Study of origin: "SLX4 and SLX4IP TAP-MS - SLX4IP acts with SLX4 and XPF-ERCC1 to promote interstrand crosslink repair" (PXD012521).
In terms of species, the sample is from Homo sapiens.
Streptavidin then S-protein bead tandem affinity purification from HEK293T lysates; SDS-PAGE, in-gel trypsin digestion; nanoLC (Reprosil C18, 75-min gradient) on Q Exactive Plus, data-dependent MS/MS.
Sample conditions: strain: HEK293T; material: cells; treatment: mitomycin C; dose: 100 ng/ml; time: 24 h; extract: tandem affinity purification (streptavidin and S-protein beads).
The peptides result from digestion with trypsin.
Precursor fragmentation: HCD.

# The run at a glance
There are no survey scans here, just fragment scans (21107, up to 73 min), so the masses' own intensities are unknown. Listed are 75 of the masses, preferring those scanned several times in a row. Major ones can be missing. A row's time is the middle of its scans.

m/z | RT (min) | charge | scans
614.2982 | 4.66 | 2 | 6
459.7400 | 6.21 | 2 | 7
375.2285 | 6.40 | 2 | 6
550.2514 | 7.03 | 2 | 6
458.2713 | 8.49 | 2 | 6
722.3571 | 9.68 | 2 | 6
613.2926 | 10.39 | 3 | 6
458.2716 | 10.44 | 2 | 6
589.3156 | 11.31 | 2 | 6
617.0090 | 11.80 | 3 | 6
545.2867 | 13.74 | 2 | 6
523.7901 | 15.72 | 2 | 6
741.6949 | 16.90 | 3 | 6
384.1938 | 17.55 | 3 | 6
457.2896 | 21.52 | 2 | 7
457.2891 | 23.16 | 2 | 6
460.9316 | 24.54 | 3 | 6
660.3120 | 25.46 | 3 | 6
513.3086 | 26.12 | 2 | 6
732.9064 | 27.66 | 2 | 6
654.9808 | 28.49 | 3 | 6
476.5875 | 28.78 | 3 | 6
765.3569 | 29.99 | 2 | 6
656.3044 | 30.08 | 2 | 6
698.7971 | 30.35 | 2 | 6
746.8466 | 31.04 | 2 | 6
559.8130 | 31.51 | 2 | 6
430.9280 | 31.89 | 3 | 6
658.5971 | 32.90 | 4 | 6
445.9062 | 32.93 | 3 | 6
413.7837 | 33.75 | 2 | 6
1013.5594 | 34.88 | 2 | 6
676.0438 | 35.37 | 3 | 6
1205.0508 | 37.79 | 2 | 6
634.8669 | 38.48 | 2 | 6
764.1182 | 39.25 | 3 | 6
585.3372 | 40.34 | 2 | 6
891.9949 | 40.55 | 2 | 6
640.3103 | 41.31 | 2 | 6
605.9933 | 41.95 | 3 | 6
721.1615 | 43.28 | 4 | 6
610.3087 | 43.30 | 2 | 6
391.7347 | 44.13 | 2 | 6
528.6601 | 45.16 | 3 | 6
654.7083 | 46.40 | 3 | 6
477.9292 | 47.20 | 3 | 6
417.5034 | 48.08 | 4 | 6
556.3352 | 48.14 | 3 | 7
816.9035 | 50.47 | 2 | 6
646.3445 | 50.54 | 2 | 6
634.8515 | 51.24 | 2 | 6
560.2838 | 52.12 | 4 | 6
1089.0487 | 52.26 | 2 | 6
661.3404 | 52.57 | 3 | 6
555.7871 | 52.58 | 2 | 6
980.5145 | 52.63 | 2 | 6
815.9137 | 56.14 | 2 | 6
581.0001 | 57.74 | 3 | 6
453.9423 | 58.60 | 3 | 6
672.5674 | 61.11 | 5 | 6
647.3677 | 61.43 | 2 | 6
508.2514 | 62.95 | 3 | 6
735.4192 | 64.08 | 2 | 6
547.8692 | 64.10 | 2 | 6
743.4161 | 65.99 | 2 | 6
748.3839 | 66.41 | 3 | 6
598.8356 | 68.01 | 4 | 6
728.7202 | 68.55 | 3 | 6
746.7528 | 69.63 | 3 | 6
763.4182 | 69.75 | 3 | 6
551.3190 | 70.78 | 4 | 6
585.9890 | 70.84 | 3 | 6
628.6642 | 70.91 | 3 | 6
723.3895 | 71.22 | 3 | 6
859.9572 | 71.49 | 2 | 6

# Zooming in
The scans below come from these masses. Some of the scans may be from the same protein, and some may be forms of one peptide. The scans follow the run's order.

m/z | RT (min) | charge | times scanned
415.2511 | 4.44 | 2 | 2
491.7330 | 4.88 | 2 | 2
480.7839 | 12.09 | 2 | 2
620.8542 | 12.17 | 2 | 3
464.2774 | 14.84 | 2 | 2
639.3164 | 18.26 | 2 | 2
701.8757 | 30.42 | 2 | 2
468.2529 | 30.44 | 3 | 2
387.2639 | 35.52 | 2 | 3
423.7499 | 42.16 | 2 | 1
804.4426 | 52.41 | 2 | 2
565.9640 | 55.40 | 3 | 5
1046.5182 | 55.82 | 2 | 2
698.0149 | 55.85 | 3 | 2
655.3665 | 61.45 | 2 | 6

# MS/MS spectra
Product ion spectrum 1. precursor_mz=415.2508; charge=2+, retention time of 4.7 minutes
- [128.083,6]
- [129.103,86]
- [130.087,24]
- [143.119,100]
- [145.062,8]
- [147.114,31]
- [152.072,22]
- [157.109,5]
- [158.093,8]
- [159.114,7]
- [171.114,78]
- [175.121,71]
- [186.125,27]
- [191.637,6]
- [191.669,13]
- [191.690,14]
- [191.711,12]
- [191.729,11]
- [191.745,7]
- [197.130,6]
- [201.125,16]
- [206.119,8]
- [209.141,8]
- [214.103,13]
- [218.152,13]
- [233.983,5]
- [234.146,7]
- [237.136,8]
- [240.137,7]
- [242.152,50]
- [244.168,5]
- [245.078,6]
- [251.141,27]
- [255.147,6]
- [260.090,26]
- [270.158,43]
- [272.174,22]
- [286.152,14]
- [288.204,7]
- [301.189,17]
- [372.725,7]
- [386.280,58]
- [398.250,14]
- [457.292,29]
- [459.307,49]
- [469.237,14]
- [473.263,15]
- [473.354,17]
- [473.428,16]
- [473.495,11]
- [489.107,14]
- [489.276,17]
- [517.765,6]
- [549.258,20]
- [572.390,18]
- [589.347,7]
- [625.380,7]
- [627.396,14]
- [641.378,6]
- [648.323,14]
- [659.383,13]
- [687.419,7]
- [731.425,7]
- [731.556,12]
Peak labels:
* 129.103 = y1-H2O+
* 130.087 = y1-NH3+
* 143.119 = a2+
* 147.114 = y1+
* 171.114 = b2+
* 201.125 = y2-NH3+
* 218.152 = y2+
* 242.152 = b3+
* 489.276 = y4+
* 641.378 = y6-H2O+
* 659.383 = y6+
ID: AVAVDRAK [98%]

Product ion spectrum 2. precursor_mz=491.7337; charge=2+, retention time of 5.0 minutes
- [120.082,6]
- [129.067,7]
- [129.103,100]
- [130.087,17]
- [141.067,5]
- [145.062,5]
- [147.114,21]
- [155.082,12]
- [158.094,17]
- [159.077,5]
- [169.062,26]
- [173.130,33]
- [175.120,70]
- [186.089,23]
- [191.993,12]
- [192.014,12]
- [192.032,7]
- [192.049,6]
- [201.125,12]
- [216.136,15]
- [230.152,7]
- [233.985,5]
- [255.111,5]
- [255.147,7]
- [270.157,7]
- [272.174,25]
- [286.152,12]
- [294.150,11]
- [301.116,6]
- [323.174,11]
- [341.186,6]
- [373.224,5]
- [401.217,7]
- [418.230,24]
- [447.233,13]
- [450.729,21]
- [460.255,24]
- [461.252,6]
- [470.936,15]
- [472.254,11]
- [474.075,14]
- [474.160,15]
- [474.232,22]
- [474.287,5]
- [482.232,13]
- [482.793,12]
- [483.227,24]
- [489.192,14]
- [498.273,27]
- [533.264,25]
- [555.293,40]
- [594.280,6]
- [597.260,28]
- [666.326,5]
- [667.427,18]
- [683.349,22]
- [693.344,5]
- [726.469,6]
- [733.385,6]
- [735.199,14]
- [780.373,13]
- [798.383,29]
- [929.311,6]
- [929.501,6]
Peak labels:
* 129.103 = y1-H2O+
* 130.087 = y1-NH3+
* 147.114 = y1+
* 158.094 = a2+
* 169.062 = b2-NH3+
* 186.089 = b2+
* 230.152 = y2-CH4SO+
* 255.111 = b3-H2O+
* 294.150 = y2+
* 418.230 = y4-CH4SO+
* 482.232 = y4+
* 483.227 = b5-H2O+
* 533.264 = y5-CH4SO+
* 597.260 = y5+
ID: QGSLDSTM[Oxidation]K [99%]

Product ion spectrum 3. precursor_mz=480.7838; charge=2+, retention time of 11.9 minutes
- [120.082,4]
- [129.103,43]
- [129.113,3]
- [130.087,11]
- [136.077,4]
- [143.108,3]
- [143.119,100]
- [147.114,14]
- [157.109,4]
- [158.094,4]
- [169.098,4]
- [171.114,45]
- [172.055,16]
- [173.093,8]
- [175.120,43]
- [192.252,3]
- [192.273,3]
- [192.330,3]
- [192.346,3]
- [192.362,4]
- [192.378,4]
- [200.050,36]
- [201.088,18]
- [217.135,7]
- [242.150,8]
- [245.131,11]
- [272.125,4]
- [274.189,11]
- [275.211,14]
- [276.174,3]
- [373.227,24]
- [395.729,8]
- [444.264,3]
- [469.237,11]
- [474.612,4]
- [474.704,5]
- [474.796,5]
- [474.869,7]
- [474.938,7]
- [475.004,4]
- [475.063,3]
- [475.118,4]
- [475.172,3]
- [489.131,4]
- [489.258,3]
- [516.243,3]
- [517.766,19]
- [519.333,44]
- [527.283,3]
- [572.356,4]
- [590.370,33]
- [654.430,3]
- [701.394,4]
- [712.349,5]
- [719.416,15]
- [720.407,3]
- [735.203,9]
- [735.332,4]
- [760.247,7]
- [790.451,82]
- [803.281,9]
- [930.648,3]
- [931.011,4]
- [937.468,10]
Peak labels:
* 120.082 = Imm-F
* 129.103 = y1-H2O+
* 130.087 = y1-NH3+
* 143.119 = a2+
* 147.114 = y1+
* 169.098 = int AP
* 171.114 = b2+
* 173.093 = int AE-CO
* 201.088 = int AE
* 217.135 = int PF-CO
* 242.150 = b3+
* 245.131 = int PF
* 272.125 = int AEA
* 275.211 = y2+
* 276.174 = int FK
* 373.227 = int PFK
* 395.729 = y7++
* 444.264 = int APFK
* 519.333 = y4+
* 590.370 = y5+
* 719.416 = y6+
* 790.451 = y7+
ID: AVAEAPFKK [99%]

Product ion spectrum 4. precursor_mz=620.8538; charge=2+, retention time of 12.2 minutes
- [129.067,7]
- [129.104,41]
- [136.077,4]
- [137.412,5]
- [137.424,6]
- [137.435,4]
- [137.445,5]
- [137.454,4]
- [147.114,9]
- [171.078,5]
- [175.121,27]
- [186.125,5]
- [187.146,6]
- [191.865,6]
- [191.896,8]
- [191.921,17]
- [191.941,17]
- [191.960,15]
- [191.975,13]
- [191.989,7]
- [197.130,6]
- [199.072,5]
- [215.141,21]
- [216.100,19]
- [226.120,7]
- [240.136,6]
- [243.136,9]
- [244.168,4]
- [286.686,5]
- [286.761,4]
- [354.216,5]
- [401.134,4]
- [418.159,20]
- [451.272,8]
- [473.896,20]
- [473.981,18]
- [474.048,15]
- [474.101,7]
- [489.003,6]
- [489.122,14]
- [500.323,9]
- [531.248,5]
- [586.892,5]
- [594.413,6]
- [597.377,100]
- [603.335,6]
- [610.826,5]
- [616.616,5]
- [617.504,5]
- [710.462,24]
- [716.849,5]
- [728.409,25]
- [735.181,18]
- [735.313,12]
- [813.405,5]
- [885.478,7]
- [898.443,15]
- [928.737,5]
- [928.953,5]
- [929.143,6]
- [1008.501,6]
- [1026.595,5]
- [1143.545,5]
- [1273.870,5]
Peak labels:
* 129.104 = y1-H2O+
* 147.114 = y1+
* 199.072 = b2-NH3+
* 216.100 = b2+
* 354.216 = int PQK
* 401.134 = b4-NH3+
* 418.159 = b4+
* 451.272 = int PPQK
* 500.323 = y4+
* 531.248 = b5+
* 597.377 = y5+
* 710.462 = y6+
ID: TNSDILPPQKK [99%]

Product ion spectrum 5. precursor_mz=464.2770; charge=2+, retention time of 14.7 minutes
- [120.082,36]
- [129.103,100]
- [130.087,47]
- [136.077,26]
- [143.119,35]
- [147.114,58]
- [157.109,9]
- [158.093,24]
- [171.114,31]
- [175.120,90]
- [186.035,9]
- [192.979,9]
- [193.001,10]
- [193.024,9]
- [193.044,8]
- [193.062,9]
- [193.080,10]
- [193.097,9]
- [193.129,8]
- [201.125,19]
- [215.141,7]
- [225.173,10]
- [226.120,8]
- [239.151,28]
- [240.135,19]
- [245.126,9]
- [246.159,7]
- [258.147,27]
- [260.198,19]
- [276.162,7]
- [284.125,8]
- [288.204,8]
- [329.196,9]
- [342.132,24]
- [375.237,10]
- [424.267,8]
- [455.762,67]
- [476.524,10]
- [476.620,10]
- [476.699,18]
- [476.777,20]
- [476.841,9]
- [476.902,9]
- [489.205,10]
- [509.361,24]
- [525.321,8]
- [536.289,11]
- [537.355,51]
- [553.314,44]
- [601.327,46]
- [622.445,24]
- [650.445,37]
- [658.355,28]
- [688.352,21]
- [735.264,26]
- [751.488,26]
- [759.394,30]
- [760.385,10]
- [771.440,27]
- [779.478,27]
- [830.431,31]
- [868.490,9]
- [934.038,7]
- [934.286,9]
Peak labels:
* 157.109 = y1-H2O+
* 158.093 = y1-NH3+
* 175.120 = y1+
* 245.126 = y2-NH3+
* 284.125 = int GPE
* 375.237 = y3+
* 424.267 = b4+
* 455.762 = precursor-NH3++
* 525.321 = a5+
* 536.289 = b5-NH3+
* 553.314 = b5+
* 601.327 = y5+
* 658.355 = y6+
* 771.440 = y7+
ID: RIGPELSR [99%]

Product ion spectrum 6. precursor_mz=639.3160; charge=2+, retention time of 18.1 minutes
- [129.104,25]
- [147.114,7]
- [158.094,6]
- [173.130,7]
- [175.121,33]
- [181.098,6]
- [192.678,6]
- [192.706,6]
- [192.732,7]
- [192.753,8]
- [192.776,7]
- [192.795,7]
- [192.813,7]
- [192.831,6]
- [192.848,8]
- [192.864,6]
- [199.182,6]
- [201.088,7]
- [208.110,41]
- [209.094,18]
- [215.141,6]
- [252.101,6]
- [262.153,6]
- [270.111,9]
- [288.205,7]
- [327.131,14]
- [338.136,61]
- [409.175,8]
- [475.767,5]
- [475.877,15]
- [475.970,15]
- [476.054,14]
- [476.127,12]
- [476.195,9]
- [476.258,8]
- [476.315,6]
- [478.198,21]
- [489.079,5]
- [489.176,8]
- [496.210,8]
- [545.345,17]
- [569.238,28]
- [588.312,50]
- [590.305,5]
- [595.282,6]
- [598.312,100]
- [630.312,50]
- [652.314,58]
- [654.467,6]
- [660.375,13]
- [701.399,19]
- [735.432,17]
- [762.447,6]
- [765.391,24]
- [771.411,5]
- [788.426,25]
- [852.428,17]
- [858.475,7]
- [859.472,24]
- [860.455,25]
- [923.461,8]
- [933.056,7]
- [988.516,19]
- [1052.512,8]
Peak labels:
* 158.094 = y1-NH3+
* 175.121 = y1+
* 208.110 = b2-H2O+
* 209.094 = b2-NH3+
* 262.153 = y2+
* 338.136 = b3-NH3+
* 409.175 = b4-NH3+
* 496.210 = b5-NH3+
* 588.312 = y6-CH4SO+
* 595.282 = y5+
* 630.312 = precursor-H2O++
* 652.314 = y6+
* 701.399 = y7-CH4SO+
* 765.391 = y7+
* 788.426 = y8-CH4SO+
* 852.428 = y8+
* 859.472 = y9-CH4SO+
* 923.461 = y9+
* 988.516 = y10-CH4SO+
* 1052.512 = y10+
ID: QPEASIGSM[Oxidation]VSR [99%]

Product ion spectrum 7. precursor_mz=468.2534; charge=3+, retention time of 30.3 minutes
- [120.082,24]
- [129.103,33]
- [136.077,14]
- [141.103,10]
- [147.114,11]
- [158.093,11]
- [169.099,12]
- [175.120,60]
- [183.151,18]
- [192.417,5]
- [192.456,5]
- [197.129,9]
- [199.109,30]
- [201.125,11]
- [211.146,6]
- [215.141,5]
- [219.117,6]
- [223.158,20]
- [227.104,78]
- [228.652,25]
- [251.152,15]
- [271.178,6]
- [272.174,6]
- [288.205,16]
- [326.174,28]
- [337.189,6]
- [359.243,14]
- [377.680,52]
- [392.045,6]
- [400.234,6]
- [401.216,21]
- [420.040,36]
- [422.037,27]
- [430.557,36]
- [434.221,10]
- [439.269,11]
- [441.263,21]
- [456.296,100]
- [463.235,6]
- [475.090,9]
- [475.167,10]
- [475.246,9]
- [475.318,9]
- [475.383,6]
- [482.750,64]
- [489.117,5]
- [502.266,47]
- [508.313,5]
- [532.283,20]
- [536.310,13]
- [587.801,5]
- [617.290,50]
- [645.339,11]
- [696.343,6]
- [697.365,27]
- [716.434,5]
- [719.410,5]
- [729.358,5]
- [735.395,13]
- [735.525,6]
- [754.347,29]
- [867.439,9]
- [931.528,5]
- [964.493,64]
Peak labels:
* 158.093 = y1-NH3+
* 175.120 = y1+
* 183.151 = a2+
* 211.146 = b2+
* 326.174 = int PEV
* 377.680 = y6++
* 401.216 = y3+
* 430.557 = y11+++
* 434.221 = y7++
* 463.235 = int PLHD
* 482.750 = y8++
* 502.266 = y4+
* 508.313 = a5+
* 532.283 = y9++
* 536.310 = b5+
* 587.801 = y10-H2O++
* 617.290 = y5+
* 645.339 = y11++
* 754.347 = y6+
* 867.439 = y7+
* 964.493 = y8+
ID: IPEVPLHDTPER [99%]

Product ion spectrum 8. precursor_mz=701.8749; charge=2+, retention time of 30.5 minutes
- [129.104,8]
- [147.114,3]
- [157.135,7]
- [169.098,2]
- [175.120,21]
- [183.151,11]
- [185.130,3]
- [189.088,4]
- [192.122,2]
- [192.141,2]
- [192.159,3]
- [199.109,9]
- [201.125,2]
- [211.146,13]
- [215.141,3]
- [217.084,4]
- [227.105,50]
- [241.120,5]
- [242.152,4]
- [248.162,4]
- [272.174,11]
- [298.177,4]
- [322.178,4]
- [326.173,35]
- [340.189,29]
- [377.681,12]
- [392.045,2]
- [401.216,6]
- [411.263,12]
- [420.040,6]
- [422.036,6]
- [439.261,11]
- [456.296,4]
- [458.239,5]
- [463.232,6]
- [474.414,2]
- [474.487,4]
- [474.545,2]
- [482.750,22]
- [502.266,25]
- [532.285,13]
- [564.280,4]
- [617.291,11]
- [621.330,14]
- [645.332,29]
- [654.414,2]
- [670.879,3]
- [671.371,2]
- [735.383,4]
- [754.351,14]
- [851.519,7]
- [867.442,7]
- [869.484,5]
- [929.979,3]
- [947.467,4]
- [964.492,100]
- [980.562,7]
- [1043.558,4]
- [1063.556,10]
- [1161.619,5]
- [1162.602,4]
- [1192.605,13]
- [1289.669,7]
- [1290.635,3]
Same neutral mass as scan 7, in a different charge state and at about the same time. Recurring here: that scan's y5+, y6+, y6++, y7+, y8+, y8++, y9++ and y11++.
Peak labels:
* 175.120 = y1+
* 183.151 = a2+
* 189.088 = int DT-CO
* 199.109 = int TP
* 211.146 = b2+
* 217.084 = int DT
* 227.105 = int PE
* 322.178 = b3-H2O+
* 326.173 = int PEV
* 340.189 = b3+
* 377.681 = y6++
* 401.216 = y3+
* 411.263 = a4+
* 439.261 = b4+
* 463.232 = int PLHD
* 482.750 = y8++
* 502.266 = y4+
* 532.285 = y9++
* 564.280 = int PLHDT
* 617.291 = y5+
* 645.332 = y11++
* 754.351 = y6+
* 867.442 = y7+
* 947.467 = y8-NH3+
* 964.492 = y8+
* 1063.556 = y9+
* 1192.605 = y10+
* 1289.669 = y11+
ID: IPEVPLHDTPER [99%]

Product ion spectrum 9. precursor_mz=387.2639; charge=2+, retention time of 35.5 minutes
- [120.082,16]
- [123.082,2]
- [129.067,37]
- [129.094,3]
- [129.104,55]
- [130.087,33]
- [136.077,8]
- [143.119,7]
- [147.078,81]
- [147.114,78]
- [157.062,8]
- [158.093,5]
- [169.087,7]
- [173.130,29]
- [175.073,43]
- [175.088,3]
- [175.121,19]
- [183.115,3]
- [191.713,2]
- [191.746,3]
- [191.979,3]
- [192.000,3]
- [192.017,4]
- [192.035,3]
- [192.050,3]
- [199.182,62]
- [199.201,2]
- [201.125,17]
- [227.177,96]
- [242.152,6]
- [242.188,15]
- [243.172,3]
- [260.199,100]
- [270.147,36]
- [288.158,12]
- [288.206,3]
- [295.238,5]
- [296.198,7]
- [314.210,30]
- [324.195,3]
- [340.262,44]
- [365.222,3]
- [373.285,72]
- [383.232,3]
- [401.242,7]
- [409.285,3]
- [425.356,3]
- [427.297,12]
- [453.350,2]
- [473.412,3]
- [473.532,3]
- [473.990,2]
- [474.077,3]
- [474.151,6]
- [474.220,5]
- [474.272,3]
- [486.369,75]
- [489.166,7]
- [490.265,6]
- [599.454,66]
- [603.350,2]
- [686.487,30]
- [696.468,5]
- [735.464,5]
Peak labels:
* 129.104 = y1-H2O+
* 130.087 = y1-NH3+
* 147.078 = a2+
* 147.114 = y1+
* 157.062 = b2-H2O+
* 173.130 = int SL-CO
* 175.073 = b2+
* 183.115 = int SL-H2O
* 199.182 = int LI-CO
* 201.125 = int SL
* 227.177 = int LI
* 242.188 = y2-H2O+
* 243.172 = y2-NH3+
* 260.199 = y2+
* 270.147 = b3-H2O+
* 288.158 = b3+
* 296.198 = int SLI-H2O
* 314.210 = int SLI
* 340.262 = int LII
* 373.285 = y3+
* 383.232 = b4-H2O+
* 401.242 = b4+
* 427.297 = int SLII
* 453.350 = int LIIL
* 486.369 = y4+
* 599.454 = y5+
* 686.487 = y6+
ID: SSLIILK [95%]

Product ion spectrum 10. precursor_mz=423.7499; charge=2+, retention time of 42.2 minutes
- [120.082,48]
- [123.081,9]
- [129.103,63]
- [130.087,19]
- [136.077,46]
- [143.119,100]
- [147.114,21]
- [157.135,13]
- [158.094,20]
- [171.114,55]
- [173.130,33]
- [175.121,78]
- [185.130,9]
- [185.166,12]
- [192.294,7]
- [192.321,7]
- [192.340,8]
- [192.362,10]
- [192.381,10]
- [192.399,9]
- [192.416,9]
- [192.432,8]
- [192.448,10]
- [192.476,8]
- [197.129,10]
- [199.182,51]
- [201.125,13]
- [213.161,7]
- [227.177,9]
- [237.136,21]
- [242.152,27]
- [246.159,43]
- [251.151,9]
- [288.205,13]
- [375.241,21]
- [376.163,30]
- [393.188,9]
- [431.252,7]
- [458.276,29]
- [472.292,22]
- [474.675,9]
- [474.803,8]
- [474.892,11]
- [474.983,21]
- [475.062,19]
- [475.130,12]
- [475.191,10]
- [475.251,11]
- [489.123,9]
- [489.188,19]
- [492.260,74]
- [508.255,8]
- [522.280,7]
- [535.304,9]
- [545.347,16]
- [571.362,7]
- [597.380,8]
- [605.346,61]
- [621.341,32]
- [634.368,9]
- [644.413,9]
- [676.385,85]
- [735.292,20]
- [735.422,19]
Peak labels:
* 143.119 = a2+
* 158.094 = y1-NH3+
* 171.114 = b2+
* 175.121 = y1+
* 242.152 = b3+
* 376.163 = y2-NH3+
* 393.188 = y2+
* 492.260 = y3+
* 605.346 = y4+
* 676.385 = y5+
ID: GLALVW[Dioxidation]R [90%]

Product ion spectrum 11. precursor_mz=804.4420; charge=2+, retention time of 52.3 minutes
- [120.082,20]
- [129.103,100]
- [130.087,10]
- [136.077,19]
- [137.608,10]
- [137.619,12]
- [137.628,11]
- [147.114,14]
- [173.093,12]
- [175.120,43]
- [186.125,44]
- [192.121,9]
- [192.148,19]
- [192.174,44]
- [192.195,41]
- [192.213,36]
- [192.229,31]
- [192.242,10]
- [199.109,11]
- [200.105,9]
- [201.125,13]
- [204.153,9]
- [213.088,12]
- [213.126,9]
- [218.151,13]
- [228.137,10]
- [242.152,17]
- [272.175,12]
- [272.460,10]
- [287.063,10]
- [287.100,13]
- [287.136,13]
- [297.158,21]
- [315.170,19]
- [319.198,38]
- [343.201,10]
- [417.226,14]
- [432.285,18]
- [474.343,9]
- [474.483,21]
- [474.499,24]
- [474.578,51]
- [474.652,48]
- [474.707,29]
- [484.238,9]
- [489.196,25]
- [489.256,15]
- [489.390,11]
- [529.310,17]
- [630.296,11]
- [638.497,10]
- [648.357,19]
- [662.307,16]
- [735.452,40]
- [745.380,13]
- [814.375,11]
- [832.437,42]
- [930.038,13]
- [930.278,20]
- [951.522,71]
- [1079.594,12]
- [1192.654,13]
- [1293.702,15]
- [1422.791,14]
Peak labels:
* 120.082 = Imm-F
* 129.103 = y1-H2O+
* 130.087 = y1-NH3+
* 147.114 = y1+
* 186.125 = b2+
* 201.125 = y2-NH3+
* 218.151 = y2+
* 297.158 = b3-H2O+
* 315.170 = b3+
* 319.198 = y3+
* 343.201 = int TLQ
* 432.285 = y4+
* 529.310 = b5+
* 648.357 = y6+
* 951.522 = y9+
* 1079.594 = y10+
* 1192.654 = y11+
* 1293.702 = y12+
ID: GKETLQGFVTDITAK [99%]

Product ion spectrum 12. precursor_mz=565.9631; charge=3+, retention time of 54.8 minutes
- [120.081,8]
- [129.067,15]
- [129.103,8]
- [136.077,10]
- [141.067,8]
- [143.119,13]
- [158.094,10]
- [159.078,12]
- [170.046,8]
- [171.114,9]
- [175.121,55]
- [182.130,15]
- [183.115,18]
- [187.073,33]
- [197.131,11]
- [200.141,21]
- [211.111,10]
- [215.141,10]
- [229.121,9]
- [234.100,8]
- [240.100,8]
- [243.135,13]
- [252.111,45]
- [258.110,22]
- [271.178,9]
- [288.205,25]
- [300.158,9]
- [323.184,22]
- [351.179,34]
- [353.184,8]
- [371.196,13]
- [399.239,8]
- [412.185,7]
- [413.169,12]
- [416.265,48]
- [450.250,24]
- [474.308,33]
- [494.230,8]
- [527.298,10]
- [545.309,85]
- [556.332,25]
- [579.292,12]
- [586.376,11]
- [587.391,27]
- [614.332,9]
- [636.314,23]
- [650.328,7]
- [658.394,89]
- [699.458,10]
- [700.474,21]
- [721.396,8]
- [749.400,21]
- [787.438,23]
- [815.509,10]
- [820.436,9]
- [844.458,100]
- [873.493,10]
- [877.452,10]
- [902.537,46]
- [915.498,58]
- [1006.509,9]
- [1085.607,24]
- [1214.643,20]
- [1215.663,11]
Peak labels:
* 120.081 = Imm-F
* 136.077 = Imm-Y
* 158.094 = y1-NH3+
* 175.121 = y1+
* 240.100 = b2-H2O+
* 258.110 = b2+
* 353.184 = b3-H2O+
* 371.196 = b3+
* 527.298 = b4+
ID: QELRFIQYWQER [98%]
Probable second peptide in the scan: QVSDLISVLR, charge 2, m/z 565.34; its peaks: y2+ 288.205, y4+ 474.308, y5+ 587.391, y6+ 700.474, y7+ 815.509, y8+ 902.537

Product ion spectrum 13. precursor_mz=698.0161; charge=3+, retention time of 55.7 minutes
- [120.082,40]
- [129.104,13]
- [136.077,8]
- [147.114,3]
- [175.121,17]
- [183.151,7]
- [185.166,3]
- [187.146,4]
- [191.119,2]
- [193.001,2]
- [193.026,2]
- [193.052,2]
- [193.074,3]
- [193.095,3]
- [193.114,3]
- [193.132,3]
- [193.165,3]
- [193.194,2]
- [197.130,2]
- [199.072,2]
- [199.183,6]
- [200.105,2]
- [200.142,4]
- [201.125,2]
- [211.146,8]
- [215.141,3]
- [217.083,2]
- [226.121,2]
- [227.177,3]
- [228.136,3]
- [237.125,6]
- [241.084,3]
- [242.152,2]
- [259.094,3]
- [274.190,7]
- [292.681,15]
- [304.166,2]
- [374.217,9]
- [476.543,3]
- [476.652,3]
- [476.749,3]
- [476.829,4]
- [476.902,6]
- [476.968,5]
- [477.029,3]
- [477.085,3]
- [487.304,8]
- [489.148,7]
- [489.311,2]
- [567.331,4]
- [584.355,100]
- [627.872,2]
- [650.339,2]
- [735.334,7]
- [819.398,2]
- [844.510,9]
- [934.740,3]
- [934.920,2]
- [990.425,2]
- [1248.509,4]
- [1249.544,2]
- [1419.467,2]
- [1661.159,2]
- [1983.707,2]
Peak labels:
* 120.082 = Imm-F
* 175.121 = y1+
* 183.151 = int IP-CO
* 199.072 = int SE-H2O
* 199.183 = a2+
* 200.105 = int AQ
* 201.125 = int LS
* 211.146 = int IP
* 217.083 = int SE
* 227.177 = b2+
* 241.084 = int EE-H2O
* 259.094 = int EE
* 292.681 = y5++
* 374.217 = y3+
* 487.304 = y4+
* 567.331 = y5-NH3+
* 584.355 = y5+
* 844.510 = y7+
* 990.425 = b9+
* 1248.509 = b11+
ID: LLSSESEDEEEFIPLAQR [90%]

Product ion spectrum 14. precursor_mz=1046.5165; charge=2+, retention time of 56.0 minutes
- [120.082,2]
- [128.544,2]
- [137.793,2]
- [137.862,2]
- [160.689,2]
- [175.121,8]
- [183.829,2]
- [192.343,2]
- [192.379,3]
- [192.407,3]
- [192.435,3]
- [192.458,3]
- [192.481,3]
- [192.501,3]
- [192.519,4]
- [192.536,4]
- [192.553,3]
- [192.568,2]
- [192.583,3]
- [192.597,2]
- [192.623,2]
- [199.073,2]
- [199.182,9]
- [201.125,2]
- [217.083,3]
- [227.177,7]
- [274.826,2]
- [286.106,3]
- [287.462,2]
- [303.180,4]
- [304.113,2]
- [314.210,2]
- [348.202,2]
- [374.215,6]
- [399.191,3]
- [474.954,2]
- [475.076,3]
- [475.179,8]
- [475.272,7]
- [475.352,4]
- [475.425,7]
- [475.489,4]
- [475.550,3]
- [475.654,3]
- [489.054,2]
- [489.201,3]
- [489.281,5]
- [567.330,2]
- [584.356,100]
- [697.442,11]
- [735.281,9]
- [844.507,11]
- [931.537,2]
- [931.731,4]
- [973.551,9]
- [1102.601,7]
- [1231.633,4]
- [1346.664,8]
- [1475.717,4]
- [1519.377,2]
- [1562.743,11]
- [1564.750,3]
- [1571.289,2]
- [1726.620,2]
The same neutral mass as scan 13, in a different charge state and at about the same time. Shared peaks include scan 13's b2+, y1+, y3+, y5+ and y7+.
Peak labels:
* 120.082 = Imm-F
* 175.121 = y1+
* 199.073 = int SE-H2O
* 199.182 = a2+
* 201.125 = int LS
* 217.083 = int SE
* 227.177 = b2+
* 286.106 = int SSE-H2O
* 303.180 = y2+
* 304.113 = int SSE
* 314.210 = b3+
* 374.215 = y3+
* 567.330 = y5-NH3+
* 584.356 = y5+
* 697.442 = y6+
* 844.507 = y7+
* 973.551 = y8+
* 1102.601 = y9+
* 1231.633 = y10+
* 1346.664 = y11+
* 1475.717 = y12+
* 1562.743 = y13+
ID: LLSSESEDEEEFIPLAQR [99%]

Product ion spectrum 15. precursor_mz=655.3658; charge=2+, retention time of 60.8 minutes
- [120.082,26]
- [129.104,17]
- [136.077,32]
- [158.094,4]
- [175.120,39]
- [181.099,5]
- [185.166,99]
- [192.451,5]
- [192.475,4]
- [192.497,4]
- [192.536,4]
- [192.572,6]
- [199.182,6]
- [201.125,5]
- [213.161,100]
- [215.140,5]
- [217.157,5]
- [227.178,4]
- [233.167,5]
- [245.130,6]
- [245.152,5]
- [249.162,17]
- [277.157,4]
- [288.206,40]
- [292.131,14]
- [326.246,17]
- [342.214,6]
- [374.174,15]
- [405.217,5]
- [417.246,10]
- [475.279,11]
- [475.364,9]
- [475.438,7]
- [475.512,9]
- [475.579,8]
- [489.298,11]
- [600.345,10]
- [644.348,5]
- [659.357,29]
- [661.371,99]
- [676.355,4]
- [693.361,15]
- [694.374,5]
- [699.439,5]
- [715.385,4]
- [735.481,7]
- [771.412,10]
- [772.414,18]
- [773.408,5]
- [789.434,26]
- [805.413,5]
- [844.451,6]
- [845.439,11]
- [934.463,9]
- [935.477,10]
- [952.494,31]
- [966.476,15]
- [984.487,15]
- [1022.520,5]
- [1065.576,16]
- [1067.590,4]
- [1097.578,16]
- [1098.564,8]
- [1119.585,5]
Peak labels:
* 158.094 = y1-NH3+
* 175.120 = y1+
* 185.166 = a2+
* 213.161 = b2+
* 326.246 = b3+
* 966.476 = y9-H2O+
* 984.487 = y9+
ID: VLLPSDPVQEGR [85%]

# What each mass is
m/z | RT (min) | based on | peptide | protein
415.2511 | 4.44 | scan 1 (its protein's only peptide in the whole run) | AVAVDRAK | GBP6 (rests on one peptide)
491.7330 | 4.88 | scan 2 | QGSLDSTM[Oxidation]K | EME1
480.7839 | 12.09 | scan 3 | AVAEAPFKK | EME1
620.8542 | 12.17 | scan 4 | TNSDILPPQKK | EME1
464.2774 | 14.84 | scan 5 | RIGPELSR | EME1
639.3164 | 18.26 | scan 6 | QPEASIGSM[Oxidation]VSR | EME1
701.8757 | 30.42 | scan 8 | IPEVPLHDTPER | EME1
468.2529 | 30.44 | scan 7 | IPEVPLHDTPER | EME1
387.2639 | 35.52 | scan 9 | SSLIILK | PSMA5 (or a close relative)
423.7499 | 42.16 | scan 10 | GLALVW[Dioxidation]R | EME1
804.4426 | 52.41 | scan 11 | GKETLQGFVTDITAK | EME1
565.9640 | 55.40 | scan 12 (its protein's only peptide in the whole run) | QELRFIQYWQER | GOLGA8S (or a close relative) (rests on one peptide)
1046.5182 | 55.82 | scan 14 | LLSSESEDEEEFIPLAQR | EME1
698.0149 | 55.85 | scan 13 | LLSSESEDEEEFIPLAQR | EME1
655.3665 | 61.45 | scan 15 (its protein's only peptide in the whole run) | VLLPSDPVQEGR | NSD1 (rests on one peptide)

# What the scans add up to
- Scans 2, 3, 4, 5, 6, 7, 8, 10, 11, 13 and 14: 9 peptides of Structure-specific endonuclease subunit EME1 (EME1, Q96AY2). These scans cover residues 82-99, 142-153, 188-198, 330-353, 394-405, 442-450, 477-483 and 544-551 of its 570 residues.